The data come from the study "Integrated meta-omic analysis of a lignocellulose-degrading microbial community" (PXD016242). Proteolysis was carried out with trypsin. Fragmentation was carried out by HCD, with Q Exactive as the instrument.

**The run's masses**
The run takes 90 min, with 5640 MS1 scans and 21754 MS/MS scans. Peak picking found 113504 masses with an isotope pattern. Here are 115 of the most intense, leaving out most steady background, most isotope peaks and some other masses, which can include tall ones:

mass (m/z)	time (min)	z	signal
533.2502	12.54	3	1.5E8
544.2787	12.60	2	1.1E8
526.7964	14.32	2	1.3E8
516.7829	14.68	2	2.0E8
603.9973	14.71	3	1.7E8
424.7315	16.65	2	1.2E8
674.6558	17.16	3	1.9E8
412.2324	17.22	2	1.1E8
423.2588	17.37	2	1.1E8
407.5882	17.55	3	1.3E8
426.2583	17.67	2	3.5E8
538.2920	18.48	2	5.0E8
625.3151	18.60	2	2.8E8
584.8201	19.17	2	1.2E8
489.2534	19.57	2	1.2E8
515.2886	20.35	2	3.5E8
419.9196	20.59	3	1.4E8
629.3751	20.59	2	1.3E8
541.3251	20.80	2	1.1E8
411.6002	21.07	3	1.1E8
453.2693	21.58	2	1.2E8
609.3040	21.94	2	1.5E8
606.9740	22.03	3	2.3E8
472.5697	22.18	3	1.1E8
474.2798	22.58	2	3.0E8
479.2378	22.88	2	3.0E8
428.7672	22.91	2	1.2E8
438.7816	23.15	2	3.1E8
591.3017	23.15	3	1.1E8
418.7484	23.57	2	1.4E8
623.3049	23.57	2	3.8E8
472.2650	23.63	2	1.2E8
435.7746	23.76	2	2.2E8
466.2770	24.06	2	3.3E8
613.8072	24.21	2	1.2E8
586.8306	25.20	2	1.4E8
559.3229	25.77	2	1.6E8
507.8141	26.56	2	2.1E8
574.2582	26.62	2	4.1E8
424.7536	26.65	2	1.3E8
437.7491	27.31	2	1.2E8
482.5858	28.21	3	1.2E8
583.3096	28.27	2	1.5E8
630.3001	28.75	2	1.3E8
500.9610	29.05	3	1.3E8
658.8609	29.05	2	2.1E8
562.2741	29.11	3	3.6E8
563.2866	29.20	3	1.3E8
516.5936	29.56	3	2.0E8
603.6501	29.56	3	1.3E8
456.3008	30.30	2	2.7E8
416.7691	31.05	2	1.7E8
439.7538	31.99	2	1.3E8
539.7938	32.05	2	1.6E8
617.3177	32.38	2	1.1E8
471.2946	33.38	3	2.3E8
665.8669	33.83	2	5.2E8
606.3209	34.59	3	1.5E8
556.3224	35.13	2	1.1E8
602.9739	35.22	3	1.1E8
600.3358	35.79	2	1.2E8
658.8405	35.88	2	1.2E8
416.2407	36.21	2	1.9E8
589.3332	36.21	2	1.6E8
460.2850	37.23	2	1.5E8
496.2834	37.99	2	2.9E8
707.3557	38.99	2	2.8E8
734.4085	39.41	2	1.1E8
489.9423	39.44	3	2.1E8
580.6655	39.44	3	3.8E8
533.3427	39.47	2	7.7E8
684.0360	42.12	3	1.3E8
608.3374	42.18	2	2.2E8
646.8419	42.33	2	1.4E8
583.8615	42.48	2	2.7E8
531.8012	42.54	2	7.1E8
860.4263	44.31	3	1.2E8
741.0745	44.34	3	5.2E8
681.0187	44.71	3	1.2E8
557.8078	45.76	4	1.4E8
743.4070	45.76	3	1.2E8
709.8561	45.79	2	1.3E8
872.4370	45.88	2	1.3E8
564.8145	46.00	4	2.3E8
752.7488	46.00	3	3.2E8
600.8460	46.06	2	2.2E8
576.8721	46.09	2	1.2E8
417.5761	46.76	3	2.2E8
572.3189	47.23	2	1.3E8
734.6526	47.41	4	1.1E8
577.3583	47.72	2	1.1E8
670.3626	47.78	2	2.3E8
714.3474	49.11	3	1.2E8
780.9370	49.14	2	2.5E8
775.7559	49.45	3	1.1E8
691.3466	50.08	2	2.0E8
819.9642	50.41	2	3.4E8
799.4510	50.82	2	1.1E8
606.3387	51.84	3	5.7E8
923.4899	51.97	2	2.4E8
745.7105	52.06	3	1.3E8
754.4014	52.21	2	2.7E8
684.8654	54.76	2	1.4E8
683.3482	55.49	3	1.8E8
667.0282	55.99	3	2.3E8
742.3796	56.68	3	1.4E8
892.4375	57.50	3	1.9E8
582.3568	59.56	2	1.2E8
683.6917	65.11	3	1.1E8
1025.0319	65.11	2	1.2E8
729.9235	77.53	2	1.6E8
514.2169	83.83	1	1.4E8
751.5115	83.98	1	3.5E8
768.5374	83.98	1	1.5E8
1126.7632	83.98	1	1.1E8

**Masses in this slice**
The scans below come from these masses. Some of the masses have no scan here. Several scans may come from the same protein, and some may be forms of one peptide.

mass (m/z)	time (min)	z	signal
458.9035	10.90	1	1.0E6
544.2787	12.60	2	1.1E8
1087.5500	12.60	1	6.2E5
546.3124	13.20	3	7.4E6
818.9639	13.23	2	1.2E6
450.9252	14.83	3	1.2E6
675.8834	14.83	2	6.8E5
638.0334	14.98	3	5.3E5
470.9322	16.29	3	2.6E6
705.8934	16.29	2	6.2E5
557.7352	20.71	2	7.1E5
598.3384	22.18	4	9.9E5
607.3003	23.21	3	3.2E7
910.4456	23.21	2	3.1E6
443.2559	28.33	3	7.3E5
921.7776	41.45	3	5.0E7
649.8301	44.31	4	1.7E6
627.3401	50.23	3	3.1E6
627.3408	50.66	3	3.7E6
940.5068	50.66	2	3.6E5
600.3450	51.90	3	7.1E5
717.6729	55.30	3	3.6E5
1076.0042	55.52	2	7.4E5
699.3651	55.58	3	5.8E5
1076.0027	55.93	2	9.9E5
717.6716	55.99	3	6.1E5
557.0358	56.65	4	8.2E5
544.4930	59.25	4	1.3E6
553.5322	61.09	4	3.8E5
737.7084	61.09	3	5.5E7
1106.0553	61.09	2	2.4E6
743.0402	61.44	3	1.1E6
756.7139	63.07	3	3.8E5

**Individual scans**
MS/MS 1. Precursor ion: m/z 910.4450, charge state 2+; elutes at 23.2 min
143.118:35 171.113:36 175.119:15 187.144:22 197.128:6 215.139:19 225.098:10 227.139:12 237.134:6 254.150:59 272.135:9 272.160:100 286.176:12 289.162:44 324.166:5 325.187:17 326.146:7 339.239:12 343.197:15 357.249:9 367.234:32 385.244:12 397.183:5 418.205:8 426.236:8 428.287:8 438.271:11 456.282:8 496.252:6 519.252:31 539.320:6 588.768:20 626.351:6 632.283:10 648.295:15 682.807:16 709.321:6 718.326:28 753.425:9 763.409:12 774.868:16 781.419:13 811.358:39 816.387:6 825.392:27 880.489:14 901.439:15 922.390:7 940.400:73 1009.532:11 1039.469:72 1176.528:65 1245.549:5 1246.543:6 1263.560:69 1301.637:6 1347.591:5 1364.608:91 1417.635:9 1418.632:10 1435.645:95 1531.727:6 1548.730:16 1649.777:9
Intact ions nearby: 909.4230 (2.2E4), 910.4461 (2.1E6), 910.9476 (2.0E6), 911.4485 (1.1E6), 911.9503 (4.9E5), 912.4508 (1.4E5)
Proposed peptide: GITIATSHVEYETENR 0.99
From: Elongation factor Tu (tufA, F4LRF2, Tepidanaerobacter acetatoxydans)
Annotated peaks: 143.118: a2, 171.113: b2, 175.119: y1, 187.144: int. IT-CO, 197.128: int. IT-H2O, 215.139: int. IT, 225.098: int. SH, 237.134: int. HV, 254.150: b3-H2O, 272.135: y2-NH3, 272.160: b3, 286.176: int. TIA, 289.162: y2, 324.166: int. SHV, 326.146: int. TSH, 357.249: a4, 367.234: b4-H2O, 385.244: b4, 397.183: int. ATSH, 418.205: y3, 428.287: a5, 438.271: b5-H2O, 456.282: b5, 519.252: y4, 539.320: b6-H2O, 588.768: y9²⁺, 626.351: b7-H2O, 632.283: y10²⁺, 648.295: y5, 682.807: y11²⁺, 709.321: y12-H2O²⁺, 718.326: y12²⁺, 753.425: a8, 763.409: b8-H2O, 774.868: y13²⁺, 781.419: b8, 811.358: y6, 816.387: y14-H2O²⁺, 825.392: y14²⁺, 880.489: b9, 901.439: precursor-H2O²⁺, 922.390: y7-H2O, 940.400: y7, 1009.532: b10, 1039.469: y8, 1176.528: y9, 1245.549: y10-H2O, 1246.543: y10-NH3, 1263.560: y10, 1301.637: b12, 1347.591: y11-NH3, 1364.608: y11, 1417.635: y12-H2O, 1418.632: y12-H2O+i, 1435.645: y12, 1531.727: b14, 1548.730: y13, 1649.777: y14

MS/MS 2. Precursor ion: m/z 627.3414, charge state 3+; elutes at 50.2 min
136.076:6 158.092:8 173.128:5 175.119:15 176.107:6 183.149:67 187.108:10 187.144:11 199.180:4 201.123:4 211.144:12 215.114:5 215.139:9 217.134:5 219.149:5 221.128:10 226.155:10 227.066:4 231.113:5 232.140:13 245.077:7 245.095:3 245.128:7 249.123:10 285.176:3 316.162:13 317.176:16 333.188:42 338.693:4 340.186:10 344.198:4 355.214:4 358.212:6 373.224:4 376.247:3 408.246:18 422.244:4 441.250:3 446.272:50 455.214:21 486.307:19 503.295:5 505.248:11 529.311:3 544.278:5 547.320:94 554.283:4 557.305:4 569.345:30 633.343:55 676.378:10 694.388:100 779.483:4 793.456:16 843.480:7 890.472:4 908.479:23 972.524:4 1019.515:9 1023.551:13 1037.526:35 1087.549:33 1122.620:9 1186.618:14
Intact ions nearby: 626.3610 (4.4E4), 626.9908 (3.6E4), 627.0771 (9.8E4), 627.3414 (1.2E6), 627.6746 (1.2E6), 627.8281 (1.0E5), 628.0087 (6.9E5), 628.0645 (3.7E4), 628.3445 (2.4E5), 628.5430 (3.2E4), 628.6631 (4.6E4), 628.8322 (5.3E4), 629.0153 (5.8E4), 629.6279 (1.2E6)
Proposed peptide: KPFLM[+15.9949]PIEDVFTITGR 0.99
From: Elongation factor Tu (tufA, F4LRF2, Tepidanaerobacter acetatoxydans)
Annotated peaks: 158.092: y1-NH3, 175.119: y1, 183.149: int. PI-CO, 187.144: int. TI-CO, 211.144: int. PI, 215.114: y2-NH3, 215.139: int. TI, 217.134: int. PF-CO, 221.128: int. FT-CO, 226.155: b2, 227.066: int. ED-H2O, 231.113: int. FT-H2O, 232.140: y2, 245.077: int. ED, 245.095: int. M[+15.9949]P, 245.128: int. PF, 249.123: int. FT, 316.162: y3-NH3, 317.176: b5²⁺, 333.188: y3, 338.693: y6-H2O²⁺, 340.186: int. PIE, 355.214: b3-H2O, 358.212: int. PFL, 373.224: b3, 422.244: b7²⁺, 446.272: y4, 455.214: int. PIED, 486.307: b4, 505.248: int. PFLM[+15.9949], 529.311: y5-H2O, 544.278: b9²⁺, 547.320: y5, 554.283: int. PIEDV, 569.345: b5-CH4SO, 633.343: b5, 676.378: y6-H2O, 694.388: y6, 779.483: b7-CH4SO, 793.456: y7, 843.480: b7, 890.472: y8-H2O, 908.479: y8, 972.524: b8, 1019.515: y9-H2O, 1023.551: b9-CH4SO, 1037.526: y9, 1087.549: b9, 1122.620: b10-CH4SO, 1186.618: b10

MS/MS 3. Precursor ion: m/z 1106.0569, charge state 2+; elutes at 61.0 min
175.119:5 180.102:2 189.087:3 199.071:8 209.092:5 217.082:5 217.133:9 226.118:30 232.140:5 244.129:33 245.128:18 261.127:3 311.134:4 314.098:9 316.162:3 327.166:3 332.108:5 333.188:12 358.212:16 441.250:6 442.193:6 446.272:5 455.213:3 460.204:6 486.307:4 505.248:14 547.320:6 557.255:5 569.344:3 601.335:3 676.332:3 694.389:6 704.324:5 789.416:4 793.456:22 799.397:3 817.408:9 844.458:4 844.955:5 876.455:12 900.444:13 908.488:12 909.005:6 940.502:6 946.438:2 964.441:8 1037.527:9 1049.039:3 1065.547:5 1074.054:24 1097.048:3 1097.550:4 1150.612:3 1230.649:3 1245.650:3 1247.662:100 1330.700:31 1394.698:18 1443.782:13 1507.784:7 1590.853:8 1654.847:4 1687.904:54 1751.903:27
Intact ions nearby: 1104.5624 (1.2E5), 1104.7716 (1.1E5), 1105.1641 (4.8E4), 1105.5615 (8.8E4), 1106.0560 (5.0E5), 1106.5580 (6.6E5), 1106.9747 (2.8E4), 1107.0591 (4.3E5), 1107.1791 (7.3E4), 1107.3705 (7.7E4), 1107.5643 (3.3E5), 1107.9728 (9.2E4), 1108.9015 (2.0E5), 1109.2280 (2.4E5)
Compared with scan 2, this peptide measures about 331.10 Da heavier. Recurring here: scan 2's y2, y3, y4, y5, y6, y7, y8 and y9. Moved by the same mass: that scan's b2 to 557.255 (b5 here), b3 to 704.324 (b6 here), b4 to 817.408 (b7 here), b5 to 964.441 (b8 here).
Proposed peptide: DTDKPFLM[+15.9949]PIEDVFTITGR 0.99
From: Elongation factor Tu (tufA, F4LRF2, Tepidanaerobacter acetatoxydans)
Annotated peaks: 175.119: y1, 189.087: a2, 199.071: b2-H2O, 217.082: b2, 217.133: int. PF-CO, 232.140: y2, 244.129: int. DK, 245.128: int. PF, 261.127: int. LM[+15.9949], 314.098: b3-H2O, 316.162: y3-NH3, 332.108: b3, 333.188: y3, 358.212: int. PFL, 442.193: b4-H2O, 446.272: y4, 455.213: int. PIED, 460.204: b4, 486.307: int. KPFL, 505.248: int. PFLM[+15.9949], 547.320: y5, 557.255: b5, 676.332: a6, 694.389: y6, 704.324: b6, 789.416: a7, 793.456: y7, 799.397: b7-H2O, 817.408: b7, 844.458: y15-CH4SO²⁺, 844.955: y15-CH4SO²⁺+i, 876.455: y15²⁺, 900.444: b8-CH4SO, 908.488: y8, 940.502: y16²⁺, 946.438: b8-H2O, 964.441: b8, 1037.527: y9, 1074.054: precursor-CH4SO²⁺, 1097.048: precursor-H2O²⁺, 1097.550: precursor-NH3²⁺, 1150.612: y10, 1247.662: y11, 1330.700: y12-CH4SO, 1394.698: y12, 1443.782: y13-CH4SO, 1507.784: y13, 1590.853: y14-CH4SO, 1654.847: y14, 1687.904: y15-CH4SO, 1751.903: y15

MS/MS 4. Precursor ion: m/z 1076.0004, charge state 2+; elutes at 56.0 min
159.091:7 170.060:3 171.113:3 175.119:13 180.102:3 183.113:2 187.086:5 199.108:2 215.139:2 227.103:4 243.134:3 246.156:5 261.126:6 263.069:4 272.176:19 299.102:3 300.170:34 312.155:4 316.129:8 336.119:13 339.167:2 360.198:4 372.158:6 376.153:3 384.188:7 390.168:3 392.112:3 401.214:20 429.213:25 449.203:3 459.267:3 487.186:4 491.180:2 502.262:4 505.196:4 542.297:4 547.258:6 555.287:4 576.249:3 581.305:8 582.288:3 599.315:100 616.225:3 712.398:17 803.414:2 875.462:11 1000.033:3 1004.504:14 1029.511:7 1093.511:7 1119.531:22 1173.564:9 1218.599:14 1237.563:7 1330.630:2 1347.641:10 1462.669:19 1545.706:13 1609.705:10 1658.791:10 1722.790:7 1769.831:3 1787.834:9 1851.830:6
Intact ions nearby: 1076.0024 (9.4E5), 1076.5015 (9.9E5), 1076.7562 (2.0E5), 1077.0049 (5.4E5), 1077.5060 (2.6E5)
Proposed peptide: IWELM[+15.9949]EQ[+0.9840]VDN[+0.9840]YIPTPER 0.95
From: Elongation factor Tu (tufA, F4LRF2, Tepidanaerobacter acetatoxydans)
Annotated peaks: 159.091: Imm-W, 171.113: int. PT-CO, 175.119: y1, 199.108: int. PT, 215.139: int. EL-CO, 227.103: int. PE, 243.134: int. EL, 261.126: int. LM[+15.9949], 272.176: a2, 300.170: b2, 316.129: int. WE, 372.158: int. ELM[+15.9949]-H2O, 384.188: y3-NH3, 390.168: int. ELM[+15.9949], 401.214: y3, 429.213: b3, 502.262: y4, 505.196: int. M[+15.9949]EQ[+0.9840]V, 542.297: b4, 576.249: int. WELM[+15.9949], 581.305: y5-H2O, 582.288: y5-NH3, 599.315: y5, 712.398: y6, 875.462: y7, 1462.669: y12, 1545.706: y13-CH4SO, 1609.705: y13, 1658.791: y14-CH4SO, 1722.790: y14, 1787.834: y15-CH4SO, 1851.830: y15

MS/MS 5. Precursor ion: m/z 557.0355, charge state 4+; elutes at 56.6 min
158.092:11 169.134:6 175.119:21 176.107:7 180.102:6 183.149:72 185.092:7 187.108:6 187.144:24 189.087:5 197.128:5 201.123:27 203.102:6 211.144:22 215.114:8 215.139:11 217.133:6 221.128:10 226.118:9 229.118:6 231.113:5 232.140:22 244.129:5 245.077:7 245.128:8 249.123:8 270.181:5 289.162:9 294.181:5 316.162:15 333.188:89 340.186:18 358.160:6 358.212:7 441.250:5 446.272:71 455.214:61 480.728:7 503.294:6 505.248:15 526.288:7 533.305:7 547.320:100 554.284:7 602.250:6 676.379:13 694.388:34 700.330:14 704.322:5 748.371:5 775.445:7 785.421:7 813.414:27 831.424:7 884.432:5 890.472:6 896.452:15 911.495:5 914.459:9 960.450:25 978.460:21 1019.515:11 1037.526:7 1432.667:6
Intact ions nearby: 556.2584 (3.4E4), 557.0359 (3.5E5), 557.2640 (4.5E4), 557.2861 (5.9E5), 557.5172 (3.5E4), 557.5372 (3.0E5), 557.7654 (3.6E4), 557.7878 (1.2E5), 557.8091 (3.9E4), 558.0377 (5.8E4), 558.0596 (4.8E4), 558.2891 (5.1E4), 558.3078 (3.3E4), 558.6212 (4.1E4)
Proposed peptide: not identified

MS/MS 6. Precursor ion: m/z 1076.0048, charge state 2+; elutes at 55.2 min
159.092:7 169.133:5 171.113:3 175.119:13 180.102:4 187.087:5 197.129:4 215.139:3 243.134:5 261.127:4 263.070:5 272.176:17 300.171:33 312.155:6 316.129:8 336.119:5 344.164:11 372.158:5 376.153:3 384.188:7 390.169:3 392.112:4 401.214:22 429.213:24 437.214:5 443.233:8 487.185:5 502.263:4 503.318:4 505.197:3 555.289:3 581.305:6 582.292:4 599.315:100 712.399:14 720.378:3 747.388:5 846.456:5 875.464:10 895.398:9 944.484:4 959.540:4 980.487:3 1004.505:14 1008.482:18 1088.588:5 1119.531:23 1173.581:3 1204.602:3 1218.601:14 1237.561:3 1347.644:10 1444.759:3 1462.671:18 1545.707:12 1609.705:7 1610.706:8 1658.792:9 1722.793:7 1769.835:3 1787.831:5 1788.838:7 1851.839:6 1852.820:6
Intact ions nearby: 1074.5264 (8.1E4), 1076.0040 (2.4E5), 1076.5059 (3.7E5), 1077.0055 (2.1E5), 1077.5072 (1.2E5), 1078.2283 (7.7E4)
The same precursor as scan 4. Shared peaks include that scan's y4, y5, y6, y7, y12, y13, y14 and y15.
Proposed peptide: IWELM[+15.9949]EQ[+0.9840]VDN[+0.9840]YIPTPER 0.95
From: Elongation factor Tu (tufA, F4LRF2, Tepidanaerobacter acetatoxydans)
Annotated peaks: 159.092: Imm-W, 175.119: y1, 215.139: int. EL-CO, 243.134: int. EL, 261.127: int. LM[+15.9949], 272.176: a2, 300.171: b2, 316.129: int. WE, 372.158: int. ELM[+15.9949]-H2O, 384.188: y3-NH3, 390.169: int. ELM[+15.9949], 401.214: y3, 429.213: b3, 502.263: y4, 505.197: int. M[+15.9949]EQ[+0.9840]V, 581.305: y5-H2O, 582.292: y5-NH3, 599.315: y5, 712.399: y6, 875.464: y7, 1462.671: y12, 1545.707: y13-CH4SO, 1609.705: y13, 1610.706: y13+i, 1658.792: y14-CH4SO, 1722.793: y14, 1787.831: y15-CH4SO, 1788.838: y15-CH4SO+i, 1851.839: y15

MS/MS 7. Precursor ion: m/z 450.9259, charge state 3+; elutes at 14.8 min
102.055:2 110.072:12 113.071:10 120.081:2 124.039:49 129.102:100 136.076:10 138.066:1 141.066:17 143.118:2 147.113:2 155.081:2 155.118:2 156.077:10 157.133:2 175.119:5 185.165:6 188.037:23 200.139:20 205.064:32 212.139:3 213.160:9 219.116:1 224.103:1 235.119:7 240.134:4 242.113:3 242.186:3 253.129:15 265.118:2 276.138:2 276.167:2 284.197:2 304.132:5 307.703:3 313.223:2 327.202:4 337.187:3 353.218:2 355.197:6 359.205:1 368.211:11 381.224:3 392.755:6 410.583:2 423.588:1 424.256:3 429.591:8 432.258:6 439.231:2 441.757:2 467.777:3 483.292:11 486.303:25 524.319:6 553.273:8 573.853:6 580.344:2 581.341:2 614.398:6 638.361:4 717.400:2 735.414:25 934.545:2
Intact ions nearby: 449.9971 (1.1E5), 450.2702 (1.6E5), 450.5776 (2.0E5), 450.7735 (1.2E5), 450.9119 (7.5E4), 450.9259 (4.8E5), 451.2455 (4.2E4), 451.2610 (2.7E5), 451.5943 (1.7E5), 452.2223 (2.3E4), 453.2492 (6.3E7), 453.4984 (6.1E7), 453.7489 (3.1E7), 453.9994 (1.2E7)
Proposed peptide: GM[+15.9949]VLAKPGSIKPH 0.99
From: Elongation factor Tu (tufA, F4LRF2, Tepidanaerobacter acetatoxydans)
Annotated peaks: 110.072: Imm-H, 138.066: y1-H2O, 141.066: b2-CH4SO, 156.077: y1, 205.064: b2, 224.103: int. PGS-H2O, 235.119: y2-H2O, 240.134: b3-CH4SO, 242.113: int. PGS, 253.129: y2, 276.138: a3, 284.197: int. VLA, 304.132: b3, 313.223: int. LAK, 353.218: b4-CH4SO, 355.197: int. PGSI, 359.205: y7-H2O²⁺, 368.211: y7²⁺, 381.224: y3, 424.256: b5-CH4SO, 429.591: precursor-CH4SO³⁺, 432.258: y8²⁺, 467.777: y9²⁺, 483.292: int. PGSIK, 524.319: y10²⁺, 573.853: y11²⁺, 580.344: int. PGSIKP, 581.341: y5, 638.361: y6, 717.400: y7-H2O, 735.414: y7, 934.545: y9

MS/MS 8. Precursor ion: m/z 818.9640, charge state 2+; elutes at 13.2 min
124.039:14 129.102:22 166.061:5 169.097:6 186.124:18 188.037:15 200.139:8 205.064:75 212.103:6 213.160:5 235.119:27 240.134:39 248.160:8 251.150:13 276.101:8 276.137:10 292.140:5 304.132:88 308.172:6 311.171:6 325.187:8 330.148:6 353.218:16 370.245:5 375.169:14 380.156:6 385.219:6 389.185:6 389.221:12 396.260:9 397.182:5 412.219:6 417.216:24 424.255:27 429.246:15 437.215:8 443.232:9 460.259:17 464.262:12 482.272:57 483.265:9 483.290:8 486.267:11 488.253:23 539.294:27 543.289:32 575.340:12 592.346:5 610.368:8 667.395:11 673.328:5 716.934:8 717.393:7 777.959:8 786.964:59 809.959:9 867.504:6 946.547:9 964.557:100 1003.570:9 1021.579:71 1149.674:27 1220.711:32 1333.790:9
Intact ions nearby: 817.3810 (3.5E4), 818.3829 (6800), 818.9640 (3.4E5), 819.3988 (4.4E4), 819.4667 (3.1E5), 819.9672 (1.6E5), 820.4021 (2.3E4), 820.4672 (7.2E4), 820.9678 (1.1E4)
Relative to scan 7, the neutral mass is about 286.16 Da heavier. Shared peaks include scan 7's b2 and b3. Shifted by that mass, divided by the ion's charge: that scan's y5 to 867.504 (y8 here), y8²⁺ to 575.340 (y10²⁺ here), y9 to 1220.711 (y11 here), y10²⁺ to 667.395 (y12²⁺ here), y11²⁺ to 716.934 (y13²⁺ here).
Proposed peptide: GM[+15.9949]VLAK[+57.0215]PGSIKPHTK 0.70
From: Elongation factor Tu (tufA, F4LRF2, Tepidanaerobacter acetatoxydans), if the peptide is right
Annotated peaks: 129.102: y1-H2O, 205.064: b2, 213.160: int. VL, 235.119: int. PH, 240.134: b3-CH4SO, 248.160: y2, 276.137: a3, 304.132: b3, 353.218: b4-CH4SO, 370.245: int. LAK[+57.0215], 385.219: y3, 389.221: a4, 417.216: b4, 424.255: b5-CH4SO, 460.259: a5, 464.262: y4-H2O, 482.272: y4, 483.290: int. PGSIK, 488.253: b5, 575.340: y10²⁺, 610.368: y5, 667.395: y12²⁺, 716.934: y13²⁺, 786.964: precursor-CH4SO²⁺, 809.959: precursor-H2O²⁺, 867.504: y8, 946.547: y9-H2O, 964.557: y9, 1149.674: y10, 1220.711: y11, 1333.790: y12

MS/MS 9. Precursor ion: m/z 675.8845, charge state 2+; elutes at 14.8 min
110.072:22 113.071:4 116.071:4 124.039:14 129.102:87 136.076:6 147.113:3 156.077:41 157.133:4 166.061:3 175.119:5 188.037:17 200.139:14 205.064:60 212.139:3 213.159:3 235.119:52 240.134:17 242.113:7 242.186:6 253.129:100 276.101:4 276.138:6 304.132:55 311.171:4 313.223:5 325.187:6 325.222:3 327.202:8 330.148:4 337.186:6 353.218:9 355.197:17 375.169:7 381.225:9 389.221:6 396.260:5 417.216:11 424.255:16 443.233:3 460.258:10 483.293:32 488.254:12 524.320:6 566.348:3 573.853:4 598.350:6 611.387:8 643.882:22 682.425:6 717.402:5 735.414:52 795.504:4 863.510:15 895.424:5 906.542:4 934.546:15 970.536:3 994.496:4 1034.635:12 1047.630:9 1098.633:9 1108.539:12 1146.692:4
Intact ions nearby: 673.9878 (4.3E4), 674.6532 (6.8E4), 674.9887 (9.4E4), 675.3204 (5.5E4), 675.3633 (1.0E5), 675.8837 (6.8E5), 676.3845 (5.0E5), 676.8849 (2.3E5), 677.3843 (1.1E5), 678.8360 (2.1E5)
Same neutral mass as scan 7, at another charge and at about the same time. Recurring here: scan 7's b3, y1, y2, y3, y7, y9, y10²⁺ and y11²⁺.
Proposed peptide: GM[+15.9949]VLAKPGSIKPH 0.99
From: Elongation factor Tu (tufA, F4LRF2, Tepidanaerobacter acetatoxydans)
Annotated peaks: 110.072: Imm-H, 156.077: y1, 200.139: int. AK, 205.064: b2, 213.159: int. VL, 235.119: y2-H2O, 240.134: b3-CH4SO, 242.113: int. PGS, 242.186: int. IK, 253.129: y2, 276.138: a3, 304.132: b3, 311.171: y6-NH3²⁺, 313.223: int. LAK, 353.218: b4-CH4SO, 355.197: int. PGSI, 381.225: y3, 389.221: a4, 417.216: b4, 424.255: b5-CH4SO, 460.258: a5, 483.293: int. PGSIK, 488.254: b5, 524.320: y10²⁺, 573.853: y11²⁺, 598.350: b12²⁺, 643.882: precursor-CH4SO²⁺, 717.402: y7-H2O, 735.414: y7, 863.510: y8, 906.542: b10-CH4SO, 934.546: y9, 970.536: b10, 1034.635: b11-CH4SO, 1047.630: y10, 1098.633: b11, 1146.692: y11

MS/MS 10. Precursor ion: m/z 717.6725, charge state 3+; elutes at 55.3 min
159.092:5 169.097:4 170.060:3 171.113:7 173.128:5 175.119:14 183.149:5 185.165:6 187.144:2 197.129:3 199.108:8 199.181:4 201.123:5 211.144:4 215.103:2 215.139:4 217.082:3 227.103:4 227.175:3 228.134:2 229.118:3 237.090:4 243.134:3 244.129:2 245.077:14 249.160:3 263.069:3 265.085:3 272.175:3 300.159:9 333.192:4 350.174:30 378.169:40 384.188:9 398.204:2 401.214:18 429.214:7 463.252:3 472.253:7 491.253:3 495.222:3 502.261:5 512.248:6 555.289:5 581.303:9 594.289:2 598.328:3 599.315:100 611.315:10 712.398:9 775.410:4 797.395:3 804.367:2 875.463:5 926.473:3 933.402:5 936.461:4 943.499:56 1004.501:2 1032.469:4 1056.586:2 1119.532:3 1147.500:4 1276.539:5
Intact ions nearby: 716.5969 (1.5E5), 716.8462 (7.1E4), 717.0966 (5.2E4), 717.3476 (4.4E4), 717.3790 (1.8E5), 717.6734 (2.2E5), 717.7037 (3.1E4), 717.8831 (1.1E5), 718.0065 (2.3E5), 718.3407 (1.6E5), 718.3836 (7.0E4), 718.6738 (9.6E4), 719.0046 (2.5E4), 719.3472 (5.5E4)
The same neutral mass as scan 6, at another charge and at about the same time. Shared peaks include that scan's b3, y1, y3, y4, y5, y6 and y7.
Proposed peptide: IWELM[+15.9949]EQ[+0.9840]VDN[+0.9840]YIPTPER 0.80
From: Elongation factor Tu (tufA, F4LRF2, Tepidanaerobacter acetatoxydans), if the peptide is right
Annotated peaks: 159.092: Imm-W, 175.119: y1, 272.175: a2, 300.159: y5²⁺, 384.188: y3-NH3, 401.214: y3, 429.214: b3, 502.261: y4, 581.303: y5-H2O, 599.315: y5, 712.398: y6, 875.463: y7, 1276.539: b10

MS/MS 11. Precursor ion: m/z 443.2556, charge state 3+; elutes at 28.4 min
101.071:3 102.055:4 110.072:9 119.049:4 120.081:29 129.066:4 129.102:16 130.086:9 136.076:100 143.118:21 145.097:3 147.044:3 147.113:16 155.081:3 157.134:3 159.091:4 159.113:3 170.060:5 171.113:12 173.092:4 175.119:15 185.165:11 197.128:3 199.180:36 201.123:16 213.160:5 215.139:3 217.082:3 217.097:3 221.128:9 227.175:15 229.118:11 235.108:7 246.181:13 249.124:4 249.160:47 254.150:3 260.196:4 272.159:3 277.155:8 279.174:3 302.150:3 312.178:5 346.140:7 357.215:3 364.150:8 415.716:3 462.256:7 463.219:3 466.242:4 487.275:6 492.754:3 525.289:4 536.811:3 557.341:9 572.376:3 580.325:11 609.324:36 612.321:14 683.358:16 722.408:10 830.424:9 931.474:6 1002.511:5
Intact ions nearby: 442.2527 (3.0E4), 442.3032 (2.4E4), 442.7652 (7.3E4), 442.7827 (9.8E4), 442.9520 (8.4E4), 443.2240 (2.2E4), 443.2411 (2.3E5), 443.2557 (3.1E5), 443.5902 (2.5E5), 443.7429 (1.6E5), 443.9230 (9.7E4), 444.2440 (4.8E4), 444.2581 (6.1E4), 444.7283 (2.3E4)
Proposed peptide: ILVATFASNVHR 0.50; IIVATFASNVHR 0.50
From: Ribonuclease J (rnj, A3DF05, Acetivibrio thermocellus)
Annotated peaks (top candidate): 110.072: Imm-H, 120.081: Imm-F, 175.119: y1, 199.180: a2, 227.175: b2, 254.150: int. VAT-H2O, 272.159: int. VAT, 312.178: y2, 415.716: y7²⁺, 466.242: y8²⁺, 492.754: y9-H2O²⁺, 525.289: y4, 612.321: y5, 683.358: y6, 830.424: y7, 931.474: y8, 1002.511: y9

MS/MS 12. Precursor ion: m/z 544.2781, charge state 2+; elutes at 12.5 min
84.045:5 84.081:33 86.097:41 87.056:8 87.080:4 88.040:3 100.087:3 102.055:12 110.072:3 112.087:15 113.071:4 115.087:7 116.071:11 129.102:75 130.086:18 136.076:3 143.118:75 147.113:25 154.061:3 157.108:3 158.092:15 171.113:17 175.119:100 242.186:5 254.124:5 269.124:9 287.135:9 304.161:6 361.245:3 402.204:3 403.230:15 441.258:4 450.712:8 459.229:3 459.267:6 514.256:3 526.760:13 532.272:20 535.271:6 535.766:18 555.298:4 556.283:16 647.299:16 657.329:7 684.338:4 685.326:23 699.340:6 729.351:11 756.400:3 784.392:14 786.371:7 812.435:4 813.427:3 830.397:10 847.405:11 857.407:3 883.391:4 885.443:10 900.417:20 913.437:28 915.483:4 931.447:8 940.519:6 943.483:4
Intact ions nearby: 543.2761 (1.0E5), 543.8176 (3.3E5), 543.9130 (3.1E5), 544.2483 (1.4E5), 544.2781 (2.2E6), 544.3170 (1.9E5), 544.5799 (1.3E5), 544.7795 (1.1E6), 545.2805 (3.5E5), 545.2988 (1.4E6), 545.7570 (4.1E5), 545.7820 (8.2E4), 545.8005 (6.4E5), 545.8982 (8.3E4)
Proposed peptide: GINRDQ[+0.9840]VER 0.99
From: Elongation factor Tu (tufA, F4LRF2, Tepidanaerobacter acetatoxydans)
Annotated peaks: 84.045: Imm-E-H2O, 86.097: Imm-L/I, 87.056: Imm-N, 88.040: Imm-D, 102.055: Imm-E, 112.087: Imm-R-NH3, 143.118: a2, 157.108: y1-H2O, 158.092: y1-NH3, 171.113: b2, 175.119: y1, 287.135: y2-NH3, 304.161: y2, 402.204: y6²⁺, 403.230: y3, 441.258: b4, 450.712: y7-NH3²⁺, 459.229: y7²⁺, 514.256: y4-H2O, 532.272: y4, 535.271: precursor-H2O²⁺, 535.766: precursor-NH3²⁺, 556.283: b5, 647.299: y5, 657.329: a6, 685.326: b6, 756.400: a7, 784.392: b7, 786.371: y6-NH3, 885.443: a8, 900.417: y7-NH3, 913.437: b8

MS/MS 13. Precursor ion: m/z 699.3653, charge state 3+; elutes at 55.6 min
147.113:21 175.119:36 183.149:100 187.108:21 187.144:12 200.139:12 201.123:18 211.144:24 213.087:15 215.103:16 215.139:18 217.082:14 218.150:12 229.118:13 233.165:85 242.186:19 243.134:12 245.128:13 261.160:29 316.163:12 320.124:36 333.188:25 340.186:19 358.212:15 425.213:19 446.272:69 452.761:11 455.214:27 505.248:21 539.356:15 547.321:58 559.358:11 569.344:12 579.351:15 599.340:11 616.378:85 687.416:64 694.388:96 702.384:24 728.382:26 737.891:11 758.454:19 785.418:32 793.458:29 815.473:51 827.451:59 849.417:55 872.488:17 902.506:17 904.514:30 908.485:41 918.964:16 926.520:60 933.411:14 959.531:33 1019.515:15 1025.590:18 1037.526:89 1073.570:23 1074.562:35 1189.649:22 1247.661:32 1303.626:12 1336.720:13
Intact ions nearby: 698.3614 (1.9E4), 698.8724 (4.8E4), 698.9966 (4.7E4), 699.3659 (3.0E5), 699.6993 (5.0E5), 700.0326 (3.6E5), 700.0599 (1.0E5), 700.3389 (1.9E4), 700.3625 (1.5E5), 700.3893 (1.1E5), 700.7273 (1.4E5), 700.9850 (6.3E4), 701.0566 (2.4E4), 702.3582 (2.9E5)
Against scan 3, the neutral mass is about 115.03 Da lighter. The peaks in common include scan 3's y3, y4, y5, y6, y7, y8, y9 and y11. Shifted by that mass: that scan's b3 to 217.082 (b2 here), b7 to 702.384 (b6 here), b8 to 849.417 (b7 here).
Proposed peptide: TDKPFLM[+15.9949]PIEDVFTITGR 0.99
From: Elongation factor Tu (tufA, F4LRF2, Tepidanaerobacter acetatoxydans)
Annotated peaks: 175.119: y1, 217.082: b2, 316.163: y3-NH3, 333.188: y3, 340.186: int. PIE, 358.212: int. PFL, 425.213: b7²⁺, 446.272: y4, 455.214: int. PIED, 505.248: int. PFLM[+15.9949], 547.321: y5, 694.388: y6, 702.384: b6, 785.418: b7-CH4SO, 793.458: y7, 849.417: b7, 908.485: y8, 1019.515: y9-H2O, 1037.526: y9, 1247.661: y11, 1303.626: b11

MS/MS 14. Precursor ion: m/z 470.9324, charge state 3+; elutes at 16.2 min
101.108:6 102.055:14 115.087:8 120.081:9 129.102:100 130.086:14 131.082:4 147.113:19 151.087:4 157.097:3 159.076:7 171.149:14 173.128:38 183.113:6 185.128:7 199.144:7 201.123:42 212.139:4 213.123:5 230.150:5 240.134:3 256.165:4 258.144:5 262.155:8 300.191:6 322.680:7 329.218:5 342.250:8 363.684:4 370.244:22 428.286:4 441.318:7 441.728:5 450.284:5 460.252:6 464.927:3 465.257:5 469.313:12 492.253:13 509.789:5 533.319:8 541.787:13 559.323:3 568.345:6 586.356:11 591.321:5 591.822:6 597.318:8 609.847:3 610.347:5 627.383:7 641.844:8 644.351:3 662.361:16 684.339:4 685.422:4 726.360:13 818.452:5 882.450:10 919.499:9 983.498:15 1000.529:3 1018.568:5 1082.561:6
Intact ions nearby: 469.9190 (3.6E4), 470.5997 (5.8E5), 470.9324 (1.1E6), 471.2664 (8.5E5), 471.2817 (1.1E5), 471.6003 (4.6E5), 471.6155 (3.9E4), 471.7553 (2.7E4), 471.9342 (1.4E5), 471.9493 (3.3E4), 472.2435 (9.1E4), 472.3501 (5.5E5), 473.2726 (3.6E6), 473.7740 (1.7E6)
Proposed peptide: KTVVTGVEM[+15.9949]FRK 0.99
From: Elongation factor Tu (tufA, F4LRF2, Tepidanaerobacter acetatoxydans)
Annotated peaks: 101.108: a1, 102.055: Imm-E, 120.081: Imm-F, 129.102: y1-H2O, 130.086: y1-NH3, 147.113: y1, 212.139: b2-H2O, 213.123: b2-NH3, 230.150: b2, 240.134: int. VTG-H2O, 256.165: b5-H2O²⁺, 258.144: int. VTG, 300.191: int. TVV, 329.218: b3, 363.684: y5²⁺, 428.286: b4, 441.728: y7²⁺, 450.284: y3, 460.252: y8-CH4SO²⁺, 464.927: precursor-H2O³⁺, 465.257: precursor-NH3³⁺, 492.253: y8²⁺, 509.789: y9-CH4SO²⁺, 533.319: y4-CH4SO, 541.787: y9²⁺, 559.323: y10-CH4SO²⁺, 568.345: b6-H2O, 586.356: b6, 591.321: y10²⁺, 591.822: y10²⁺+i, 597.318: y4, 609.847: y11-CH4SO²⁺, 610.347: y11-CH4SO²⁺+i, 641.844: y11²⁺, 662.361: y5-CH4SO, 685.422: b7, 726.360: y5, 818.452: y7-CH4SO, 882.450: y7, 919.499: y8-CH4SO, 983.498: y8, 1018.568: y9-CH4SO, 1082.561: y9

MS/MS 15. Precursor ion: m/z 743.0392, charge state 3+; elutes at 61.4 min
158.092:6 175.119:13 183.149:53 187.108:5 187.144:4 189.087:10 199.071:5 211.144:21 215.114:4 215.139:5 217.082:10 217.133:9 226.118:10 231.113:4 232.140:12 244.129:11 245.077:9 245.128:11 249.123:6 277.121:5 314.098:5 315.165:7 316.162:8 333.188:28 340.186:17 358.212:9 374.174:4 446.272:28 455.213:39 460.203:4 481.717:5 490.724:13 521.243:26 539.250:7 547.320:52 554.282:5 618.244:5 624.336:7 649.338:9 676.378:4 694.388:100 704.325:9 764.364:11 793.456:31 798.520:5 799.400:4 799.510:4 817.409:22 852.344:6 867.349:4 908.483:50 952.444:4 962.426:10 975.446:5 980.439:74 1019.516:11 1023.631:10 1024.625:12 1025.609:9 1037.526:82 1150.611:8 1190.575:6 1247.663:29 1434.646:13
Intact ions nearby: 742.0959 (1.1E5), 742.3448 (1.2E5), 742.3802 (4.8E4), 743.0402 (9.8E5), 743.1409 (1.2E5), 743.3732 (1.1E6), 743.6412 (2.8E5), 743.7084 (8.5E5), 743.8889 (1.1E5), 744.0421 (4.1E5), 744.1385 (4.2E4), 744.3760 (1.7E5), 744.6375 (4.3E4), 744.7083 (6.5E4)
Against scan 3, the neutral mass is about 16.00 Da heavier. Shared peaks include scan 3's y4, y5, y6, y7, y8, y9, y10 and y11. Shifted by that mass: scan 3's b8 to 980.439.
Proposed peptide: DTDKPFLM[+31.9898]PIEDVFTITGR 0.90
From: Elongation factor Tu (tufA, F4LRF2, Tepidanaerobacter acetatoxydans)
Annotated peaks: 158.092: y1-NH3, 175.119: y1, 183.149: int. PI-CO, 187.144: int. TI-CO, 189.087: a2, 199.071: b2-H2O, 211.144: int. PI, 215.114: y2-NH3, 215.139: int. TI, 217.082: b2, 217.133: int. PF-CO, 231.113: int. FT-H2O, 232.140: y2, 244.129: int. DK, 245.077: int. ED, 245.128: int. PF, 249.123: int. FT, 277.121: int. LM[+31.9898], 314.098: b3-H2O, 316.162: y3-NH3, 333.188: y3, 340.186: int. PIE, 358.212: int. PFL, 374.174: int. LM[+31.9898]P, 446.272: y4, 455.213: int. PIED, 460.203: b4, 481.717: b8-H2O²⁺, 490.724: b8²⁺, 521.243: int. PFLM[+31.9898], 539.250: b9²⁺, 547.320: y5, 554.282: int. PIEDV, 624.336: y11²⁺, 676.378: y6-H2O, 694.388: y6, 704.325: b6, 793.456: y7, 799.400: b7-H2O, 817.409: b7, 908.483: y8, 952.444: a8, 962.426: b8-H2O, 980.439: b8, 1019.516: y9-H2O, 1037.526: y9, 1150.611: y10, 1190.575: b10, 1247.663: y11, 1434.646: b12

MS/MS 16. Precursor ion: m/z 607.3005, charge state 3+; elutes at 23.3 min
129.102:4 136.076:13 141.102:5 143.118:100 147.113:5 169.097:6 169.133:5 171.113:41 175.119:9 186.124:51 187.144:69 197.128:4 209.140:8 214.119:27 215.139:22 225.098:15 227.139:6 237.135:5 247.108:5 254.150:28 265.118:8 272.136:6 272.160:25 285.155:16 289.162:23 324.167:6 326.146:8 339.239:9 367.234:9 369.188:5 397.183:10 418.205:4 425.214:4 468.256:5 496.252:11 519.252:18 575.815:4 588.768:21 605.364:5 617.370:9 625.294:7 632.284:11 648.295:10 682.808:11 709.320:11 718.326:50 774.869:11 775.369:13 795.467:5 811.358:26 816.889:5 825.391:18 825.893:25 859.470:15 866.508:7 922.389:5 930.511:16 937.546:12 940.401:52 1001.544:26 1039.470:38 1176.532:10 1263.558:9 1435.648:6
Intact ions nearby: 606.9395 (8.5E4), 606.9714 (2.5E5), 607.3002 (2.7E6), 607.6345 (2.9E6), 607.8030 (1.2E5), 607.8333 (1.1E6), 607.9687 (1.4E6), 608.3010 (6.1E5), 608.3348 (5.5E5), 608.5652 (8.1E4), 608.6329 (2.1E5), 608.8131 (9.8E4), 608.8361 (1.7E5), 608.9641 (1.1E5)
The same neutral mass as scan 1, at another charge and at about the same time. Recurring here: scan 1's y9²⁺, y10, y10²⁺, y11²⁺, y12, y12²⁺, y13²⁺ and y14²⁺.
Proposed peptide: GITIATSHVEYETENR 0.99
From: Elongation factor Tu (tufA, F4LRF2, Tepidanaerobacter acetatoxydans)
Annotated peaks: 136.076: Imm-Y, 143.118: a2, 171.113: b2, 175.119: y1, 187.144: int. IT-CO, 197.128: int. IT-H2O, 209.140: int. HV-CO, 215.139: int. IT, 225.098: int. SH, 237.135: int. HV, 254.150: b3-H2O, 272.136: y2-NH3, 272.160: b3, 289.162: y2, 324.167: int. SHV, 326.146: int. TSH, 367.234: b4-H2O, 397.183: int. ATSH, 418.205: y3, 425.214: int. TSHV, 519.252: y4, 588.768: y9²⁺, 632.284: y10²⁺, 648.295: y5, 682.808: y11²⁺, 709.320: y12-H2O²⁺, 718.326: y12²⁺, 774.869: y13²⁺, 775.369: y13²⁺+i, 811.358: y6, 825.391: y14²⁺, 825.893: y14²⁺+i, 922.389: y7-H2O, 940.401: y7, 1039.470: y8, 1176.532: y9, 1263.558: y10, 1435.648: y12

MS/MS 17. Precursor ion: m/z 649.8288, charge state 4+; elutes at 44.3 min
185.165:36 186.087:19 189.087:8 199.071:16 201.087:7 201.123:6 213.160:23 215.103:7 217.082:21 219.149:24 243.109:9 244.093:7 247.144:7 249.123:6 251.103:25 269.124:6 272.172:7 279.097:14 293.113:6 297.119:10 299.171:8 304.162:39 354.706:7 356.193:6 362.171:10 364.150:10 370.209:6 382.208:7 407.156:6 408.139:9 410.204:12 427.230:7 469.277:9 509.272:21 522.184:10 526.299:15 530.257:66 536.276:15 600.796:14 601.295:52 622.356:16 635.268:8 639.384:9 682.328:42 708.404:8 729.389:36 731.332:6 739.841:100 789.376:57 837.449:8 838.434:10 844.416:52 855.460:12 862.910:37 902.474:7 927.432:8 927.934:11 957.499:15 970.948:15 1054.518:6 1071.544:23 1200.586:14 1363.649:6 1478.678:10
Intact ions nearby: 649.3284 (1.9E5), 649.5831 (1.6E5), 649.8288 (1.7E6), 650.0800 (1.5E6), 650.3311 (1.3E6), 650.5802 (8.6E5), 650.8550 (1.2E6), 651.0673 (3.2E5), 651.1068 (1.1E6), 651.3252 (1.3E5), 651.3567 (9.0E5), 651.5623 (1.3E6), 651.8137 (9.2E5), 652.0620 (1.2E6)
Proposed peptide: VLSDVGLSNFVDYDNIDKAPEER picked at isotope +1 0.85
From: Elongation factor Tu (tufA, F4LRF2, Tepidanaerobacter acetatoxydans)
Annotated peaks: 185.165: a2, 213.160: b2, 304.162: y2, 356.193: y6-H2O²⁺, 362.171: int. FVD, 530.257: y4, 536.276: y9²⁺, 601.295: y5, 729.389: y6, 844.416: y7, 957.499: y8, 1054.518: y9-NH3, 1071.544: y9

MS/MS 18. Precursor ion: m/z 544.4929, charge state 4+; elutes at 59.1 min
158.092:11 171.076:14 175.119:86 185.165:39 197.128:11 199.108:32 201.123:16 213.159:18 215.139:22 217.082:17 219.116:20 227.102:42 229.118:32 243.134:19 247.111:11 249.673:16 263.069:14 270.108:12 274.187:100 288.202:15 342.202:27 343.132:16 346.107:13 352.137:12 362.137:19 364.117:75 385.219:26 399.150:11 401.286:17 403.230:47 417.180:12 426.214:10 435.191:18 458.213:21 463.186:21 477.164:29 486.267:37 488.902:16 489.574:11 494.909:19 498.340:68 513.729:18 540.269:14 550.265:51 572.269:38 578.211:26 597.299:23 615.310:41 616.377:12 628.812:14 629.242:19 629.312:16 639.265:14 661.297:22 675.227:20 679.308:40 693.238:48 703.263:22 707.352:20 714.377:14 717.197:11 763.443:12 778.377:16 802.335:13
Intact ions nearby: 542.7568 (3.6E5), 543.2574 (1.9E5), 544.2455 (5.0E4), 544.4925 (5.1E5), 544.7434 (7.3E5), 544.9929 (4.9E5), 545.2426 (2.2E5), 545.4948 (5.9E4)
Proposed peptide: ADMVDDEELIELVEM[+15.9949]EVR, carrying an aluminium ion in place of three protons (+23.958 Da) at an undetermined site 0.40
From: Elongation factor Tu (tufA, F4LRF2, Tepidanaerobacter acetatoxydans), if the peptide is right
Annotated peaks: 158.092: y1-NH3, 175.119: y1, 274.187: y2, 342.202: int. ELV, 343.132: y5-H2O²⁺, 352.137: y5²⁺, 385.219: y3-H2O, 403.230: y3, 417.180: b4, 426.214: y7-CH4SO²⁺, 458.213: y7²⁺, 486.267: y4-CH4SO, 513.729: y8-H2O²⁺, 550.265: y4, 639.265: y5-CH4SO, 703.263: y5, 802.335: y6

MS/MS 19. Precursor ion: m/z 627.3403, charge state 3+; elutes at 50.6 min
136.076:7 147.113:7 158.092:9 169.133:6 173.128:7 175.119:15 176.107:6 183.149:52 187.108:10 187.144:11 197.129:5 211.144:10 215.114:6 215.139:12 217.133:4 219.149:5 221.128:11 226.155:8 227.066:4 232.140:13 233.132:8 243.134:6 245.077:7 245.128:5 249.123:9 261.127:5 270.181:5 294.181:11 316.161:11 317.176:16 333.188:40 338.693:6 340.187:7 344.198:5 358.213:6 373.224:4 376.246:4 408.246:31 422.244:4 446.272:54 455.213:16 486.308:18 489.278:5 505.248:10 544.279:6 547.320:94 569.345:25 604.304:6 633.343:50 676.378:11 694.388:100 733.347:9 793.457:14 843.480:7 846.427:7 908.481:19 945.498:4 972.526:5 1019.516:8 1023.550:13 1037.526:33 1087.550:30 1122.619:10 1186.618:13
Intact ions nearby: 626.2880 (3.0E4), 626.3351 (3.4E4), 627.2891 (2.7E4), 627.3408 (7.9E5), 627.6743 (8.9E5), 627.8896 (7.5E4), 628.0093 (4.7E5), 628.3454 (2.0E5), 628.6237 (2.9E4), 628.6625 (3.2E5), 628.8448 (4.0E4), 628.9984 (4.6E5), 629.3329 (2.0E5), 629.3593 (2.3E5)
The same precursor as scan 2 and at about the same time. Shared peaks include that scan's y2, y3, y4, y5, y6, y7, y8 and y9.
Proposed peptide: KPFLM[+15.9949]PIEDVFTITGR 0.99
From: Elongation factor Tu (tufA, F4LRF2, Tepidanaerobacter acetatoxydans)
Annotated peaks: 158.092: y1-NH3, 175.119: y1, 183.149: int. PI-CO, 187.144: int. TI-CO, 197.129: int. TI-H2O, 211.144: int. PI, 215.114: y2-NH3, 215.139: int. TI, 217.133: int. PF-CO, 221.128: int. FT-CO, 226.155: b2, 227.066: int. ED-H2O, 232.140: y2, 233.132: int. LM[+15.9949]-CO, 243.134: int. IE, 245.077: int. ED, 245.128: int. PF, 249.123: int. FT, 261.127: int. LM[+15.9949], 316.161: y3-NH3, 317.176: b5²⁺, 333.188: y3, 338.693: y6-H2O²⁺, 340.187: int. PIE, 358.213: int. PFL, 373.224: b3, 422.244: b7²⁺, 446.272: y4, 455.213: int. PIED, 486.308: b4, 505.248: int. PFLM[+15.9949], 544.279: b9²⁺, 547.320: y5, 569.345: b5-CH4SO, 633.343: b5, 676.378: y6-H2O, 694.388: y6, 793.457: y7, 843.480: b7, 908.481: y8, 972.526: b8, 1019.516: y9-H2O, 1023.550: b9-CH4SO, 1037.526: y9, 1087.550: b9, 1122.619: b10-CH4SO, 1186.618: b10

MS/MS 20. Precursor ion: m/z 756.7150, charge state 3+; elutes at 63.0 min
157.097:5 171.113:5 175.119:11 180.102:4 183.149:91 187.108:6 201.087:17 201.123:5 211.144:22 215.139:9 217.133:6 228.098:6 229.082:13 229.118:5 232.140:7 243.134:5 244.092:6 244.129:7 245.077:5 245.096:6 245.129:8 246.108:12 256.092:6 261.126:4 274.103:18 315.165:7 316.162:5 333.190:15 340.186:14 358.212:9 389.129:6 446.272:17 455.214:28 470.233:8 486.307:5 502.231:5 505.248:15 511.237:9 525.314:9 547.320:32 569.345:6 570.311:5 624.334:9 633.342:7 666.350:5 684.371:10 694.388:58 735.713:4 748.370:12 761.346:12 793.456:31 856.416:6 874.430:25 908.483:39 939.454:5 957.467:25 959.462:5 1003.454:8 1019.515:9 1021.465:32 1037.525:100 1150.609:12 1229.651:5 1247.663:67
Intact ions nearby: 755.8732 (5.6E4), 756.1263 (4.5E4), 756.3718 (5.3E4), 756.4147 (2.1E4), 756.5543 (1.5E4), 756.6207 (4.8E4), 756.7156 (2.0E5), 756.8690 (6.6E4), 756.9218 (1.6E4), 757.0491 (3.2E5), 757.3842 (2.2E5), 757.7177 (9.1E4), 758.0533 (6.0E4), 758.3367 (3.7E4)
Compared with scan 3, the neutral mass is about 57.02 Da heavier. The peaks in common include that scan's y4, y5, y6, y7, y8, y9, y10 and y11. Shifted by that mass: that scan's b2 to 274.103, b3 to 389.129, b6 to 761.346, b7 to 874.430, b8 to 1021.465.
Proposed peptide: [+57.0215]-DTDKPFLM[+15.9949]PIEDVFTITGR 0.65; D[+57.0215]TDKPFLM[+15.9949]PIEDVFTITGR 0.05
From: Elongation factor Tu (tufA, F4LRF2, Tepidanaerobacter acetatoxydans), if the peptide is right
Annotated peaks (top candidate): 175.119: y1, 183.149: int. PI-CO, 211.144: int. PI, 215.139: int. TI, 217.133: int. PF-CO, 232.140: y2, 243.134: int. IE, 244.129: int. DK, 245.077: int. ED, 245.096: int. M[+15.9949]P, 245.129: int. PF, 246.108: a2, 256.092: b2-H2O, 261.126: int. LM[+15.9949], 274.103: b2, 316.162: y3-NH3, 333.190: y3, 340.186: int. PIE, 358.212: int. PFL, 389.129: b3, 446.272: y4, 455.214: int. PIED, 486.307: int. KPFL, 502.231: b8-H2O²⁺, 505.248: int. PFLM[+15.9949], 511.237: b8²⁺, 547.320: y5, 624.334: y11²⁺, 694.388: y6, 761.346: b6, 793.456: y7, 856.416: b7-H2O, 874.430: b7, 908.483: y8, 957.467: b8-CH4SO, 959.462: b16-H2O²⁺, 1003.454: b8-H2O, 1019.515: y9-H2O, 1021.465: b8, 1037.525: y9, 1150.609: y10, 1229.651: y11-H2O, 1247.663: y11

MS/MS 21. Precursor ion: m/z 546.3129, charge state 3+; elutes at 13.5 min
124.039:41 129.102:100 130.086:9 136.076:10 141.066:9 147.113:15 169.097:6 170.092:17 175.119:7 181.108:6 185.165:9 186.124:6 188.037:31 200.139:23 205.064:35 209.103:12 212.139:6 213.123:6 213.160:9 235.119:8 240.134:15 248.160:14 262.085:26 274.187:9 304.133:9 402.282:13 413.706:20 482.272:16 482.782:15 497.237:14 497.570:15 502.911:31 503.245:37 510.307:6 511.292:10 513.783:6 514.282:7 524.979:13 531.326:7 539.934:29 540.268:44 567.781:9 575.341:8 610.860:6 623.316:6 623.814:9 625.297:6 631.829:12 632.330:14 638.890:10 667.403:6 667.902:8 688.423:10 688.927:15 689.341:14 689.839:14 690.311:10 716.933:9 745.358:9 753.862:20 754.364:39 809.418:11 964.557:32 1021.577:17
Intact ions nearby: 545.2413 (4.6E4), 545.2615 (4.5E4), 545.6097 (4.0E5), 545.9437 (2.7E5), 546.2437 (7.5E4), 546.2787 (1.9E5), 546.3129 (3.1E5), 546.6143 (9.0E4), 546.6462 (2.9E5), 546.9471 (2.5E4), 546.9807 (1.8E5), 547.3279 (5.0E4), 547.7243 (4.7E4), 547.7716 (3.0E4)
Relative to scan 7, this peptide measures about 286.16 Da heavier. Recurring here: that scan's b2 and b3. Moved by the same mass, divided by the ion's charge: that scan's y8²⁺ to 575.341 (y10²⁺ here), y9²⁺ to 610.860 (y11²⁺ here), y10²⁺ to 667.403 (y12²⁺ here), y11²⁺ to 716.933 (y13²⁺ here).
Proposed peptide: GM[+15.9949]VLAK[+57.0215]PGSIKPHTK 0.55; GM[+15.9949]VLAKPGSIK[+57.0215]PHTK 0.15
From: Elongation factor Tu (tufA, F4LRF2, Tepidanaerobacter acetatoxydans), if the peptide is right
Annotated peaks (top candidate): 129.102: y1-H2O, 130.086: y1-NH3, 141.066: b2-CH4SO, 147.113: y1, 205.064: b2, 240.134: b3-CH4SO, 248.160: y2, 304.133: b3, 482.272: y4, 482.782: y9²⁺, 514.282: b10²⁺, 524.979: precursor-CH4SO³⁺, 575.341: y10²⁺, 610.860: y11²⁺, 667.403: y12²⁺, 667.902: y12²⁺+i, 716.933: y13²⁺, 964.557: y9

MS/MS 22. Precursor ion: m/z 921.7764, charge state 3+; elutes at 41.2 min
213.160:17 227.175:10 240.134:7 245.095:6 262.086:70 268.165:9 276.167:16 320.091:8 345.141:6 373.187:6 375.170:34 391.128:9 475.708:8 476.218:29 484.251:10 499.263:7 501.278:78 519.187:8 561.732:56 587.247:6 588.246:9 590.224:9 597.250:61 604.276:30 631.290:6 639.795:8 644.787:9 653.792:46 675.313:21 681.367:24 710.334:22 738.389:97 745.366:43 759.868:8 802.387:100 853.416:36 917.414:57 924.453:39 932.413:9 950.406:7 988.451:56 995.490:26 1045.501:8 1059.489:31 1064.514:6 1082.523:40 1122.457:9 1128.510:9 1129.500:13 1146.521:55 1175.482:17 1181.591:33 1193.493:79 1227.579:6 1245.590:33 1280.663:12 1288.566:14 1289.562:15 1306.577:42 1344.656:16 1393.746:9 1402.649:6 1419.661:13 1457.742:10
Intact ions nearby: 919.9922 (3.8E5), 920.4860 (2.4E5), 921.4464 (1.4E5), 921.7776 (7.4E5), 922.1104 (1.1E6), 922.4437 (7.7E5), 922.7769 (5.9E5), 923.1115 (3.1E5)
Proposed peptide: none found

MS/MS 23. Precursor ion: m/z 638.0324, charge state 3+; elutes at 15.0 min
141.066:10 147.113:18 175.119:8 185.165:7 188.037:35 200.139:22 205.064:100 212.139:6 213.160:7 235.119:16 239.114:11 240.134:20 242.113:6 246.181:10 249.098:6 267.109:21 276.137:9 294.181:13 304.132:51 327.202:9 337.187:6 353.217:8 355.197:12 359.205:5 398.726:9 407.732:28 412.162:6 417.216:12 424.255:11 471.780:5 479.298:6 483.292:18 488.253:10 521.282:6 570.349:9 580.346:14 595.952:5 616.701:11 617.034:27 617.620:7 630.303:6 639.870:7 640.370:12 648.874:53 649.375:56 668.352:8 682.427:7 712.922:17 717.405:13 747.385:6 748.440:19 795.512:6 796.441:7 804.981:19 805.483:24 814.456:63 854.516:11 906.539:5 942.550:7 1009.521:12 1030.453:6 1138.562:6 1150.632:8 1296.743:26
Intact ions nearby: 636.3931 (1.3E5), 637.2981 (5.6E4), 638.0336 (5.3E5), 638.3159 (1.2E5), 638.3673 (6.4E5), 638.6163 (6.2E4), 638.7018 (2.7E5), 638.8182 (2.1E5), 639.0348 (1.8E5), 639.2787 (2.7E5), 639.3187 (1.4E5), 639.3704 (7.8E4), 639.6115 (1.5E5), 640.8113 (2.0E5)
Against scan 7, the neutral mass is about 561.32 Da heavier. Shared peaks include scan 7's b2 and b3. Moved by the same mass, divided by the ion's charge: that scan's y1 to 717.405 (y5 here), y2 to 814.456 (y6 here), y3 to 942.550 (y7 here), y7 to 1296.743 (y11 here), y7²⁺ to 648.874 (y11²⁺ here).
Proposed peptide: GM[+15.9949]VLAKPGSIKPHTK[+57.0215]FK 0.90
From: Elongation factor Tu (tufA, F4LRF2, Tepidanaerobacter acetatoxydans)
Annotated peaks: 141.066: b2-CH4SO, 147.113: y1, 185.165: int. VL-CO, 200.139: int. AK, 205.064: b2, 213.160: int. VL, 235.119: int. PH, 239.114: int. HT, 240.134: b3-CH4SO, 242.113: int. PGS, 276.137: a3, 294.181: y2, 304.132: b3, 353.217: b4-CH4SO, 355.197: int. PGSI, 359.205: y5²⁺, 398.726: y6-H2O²⁺, 407.732: y6²⁺, 417.216: b4, 424.255: b5-CH4SO, 471.780: y7²⁺, 479.298: y3, 483.292: int. PGSIK, 488.253: b5, 521.282: int. PHTK[+57.0215], 580.346: y4, 616.701: precursor-CH4SO³⁺, 639.870: y11-H2O²⁺, 648.874: y11²⁺, 649.375: y11²⁺+i, 668.352: int. PHTK[+57.0215]F, 712.922: y12²⁺, 717.405: y5, 748.440: y13²⁺, 796.441: y6-H2O, 804.981: y14²⁺, 805.483: y14²⁺+i, 814.456: y6, 854.516: y15²⁺, 906.539: b10-CH4SO, 942.550: y7, 1296.743: y11

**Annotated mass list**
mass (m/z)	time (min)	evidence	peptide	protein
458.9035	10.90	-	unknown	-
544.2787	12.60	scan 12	GINRDQ[+0.9840]VER	tufA
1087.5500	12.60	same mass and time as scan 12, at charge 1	GINRDQ[+0.9840]VER	tufA
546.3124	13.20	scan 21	GM[+15.9949]VLAK[+57.0215]PGSIKPHTK (uncertain)	tufA, if the peptide is right
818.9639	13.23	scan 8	GM[+15.9949]VLAK[+57.0215]PGSIKPHTK (uncertain)	tufA, if the peptide is right
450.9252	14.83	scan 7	GM[+15.9949]VLAKPGSIKPH	tufA
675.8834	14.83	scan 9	GM[+15.9949]VLAKPGSIKPH	tufA
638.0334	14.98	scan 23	GM[+15.9949]VLAKPGSIKPHTK[+57.0215]FK	tufA
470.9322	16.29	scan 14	KTVVTGVEM[+15.9949]FRK	tufA
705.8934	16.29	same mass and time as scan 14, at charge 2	KTVVTGVEM[+15.9949]FRK	tufA
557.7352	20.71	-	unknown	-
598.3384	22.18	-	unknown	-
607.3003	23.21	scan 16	GITIATSHVEYETENR	tufA
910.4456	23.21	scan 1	GITIATSHVEYETENR	tufA
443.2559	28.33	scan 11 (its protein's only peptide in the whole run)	ILVATFASNVHR (I or L uncertain)	rnj (rests on one peptide)
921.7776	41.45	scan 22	unknown	-
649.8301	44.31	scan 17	VLSDVGLSNFVDYDNIDKAPEER picked at isotope +1	tufA
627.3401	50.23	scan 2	KPFLM[+15.9949]PIEDVFTITGR	tufA
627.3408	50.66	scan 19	KPFLM[+15.9949]PIEDVFTITGR	tufA
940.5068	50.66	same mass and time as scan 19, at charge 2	KPFLM[+15.9949]PIEDVFTITGR	tufA
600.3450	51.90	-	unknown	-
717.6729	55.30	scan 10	IWELM[+15.9949]EQ[+0.9840]VDN[+0.9840]YIPTPER (uncertain)	tufA, if the peptide is right
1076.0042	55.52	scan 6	IWELM[+15.9949]EQ[+0.9840]VDN[+0.9840]YIPTPER	tufA
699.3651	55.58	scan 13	TDKPFLM[+15.9949]PIEDVFTITGR	tufA
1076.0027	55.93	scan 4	IWELM[+15.9949]EQ[+0.9840]VDN[+0.9840]YIPTPER	tufA
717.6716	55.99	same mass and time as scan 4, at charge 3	IWELM[+15.9949]EQ[+0.9840]VDN[+0.9840]YIPTPER	tufA
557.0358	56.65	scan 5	unknown	-
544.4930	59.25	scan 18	ADMVDDEELIELVEM[+15.9949]EVR with an aluminium ion in place of three protons (+23.958 Da); the site is not settled (only a guess)	tufA, if the peptide is right
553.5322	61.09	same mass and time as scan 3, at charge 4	DTDKPFLM[+15.9949]PIEDVFTITGR	tufA
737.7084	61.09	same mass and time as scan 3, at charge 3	DTDKPFLM[+15.9949]PIEDVFTITGR	tufA
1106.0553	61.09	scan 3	DTDKPFLM[+15.9949]PIEDVFTITGR	tufA
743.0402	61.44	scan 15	DTDKPFLM[+31.9898]PIEDVFTITGR	tufA
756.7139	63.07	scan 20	[+57.0215]-DTDKPFLM[+15.9949]PIEDVFTITGR (uncertain)	tufA, if the peptide is right

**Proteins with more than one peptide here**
- Scans 1, 2, 3, 4, 6, 7, 9, 12, 13, 14, 15, 16, 17, 19 and 23: 10 peptides of Elongation factor Tu (tufA, F4LRF2, Tepidanaerobacter acetatoxydans). These scans cover residues 35-57, 60-75, 194-229, 259-270 and 287-312 of its 401 residues. Scans 8, 10, 18, 20 and 21 may belong here too.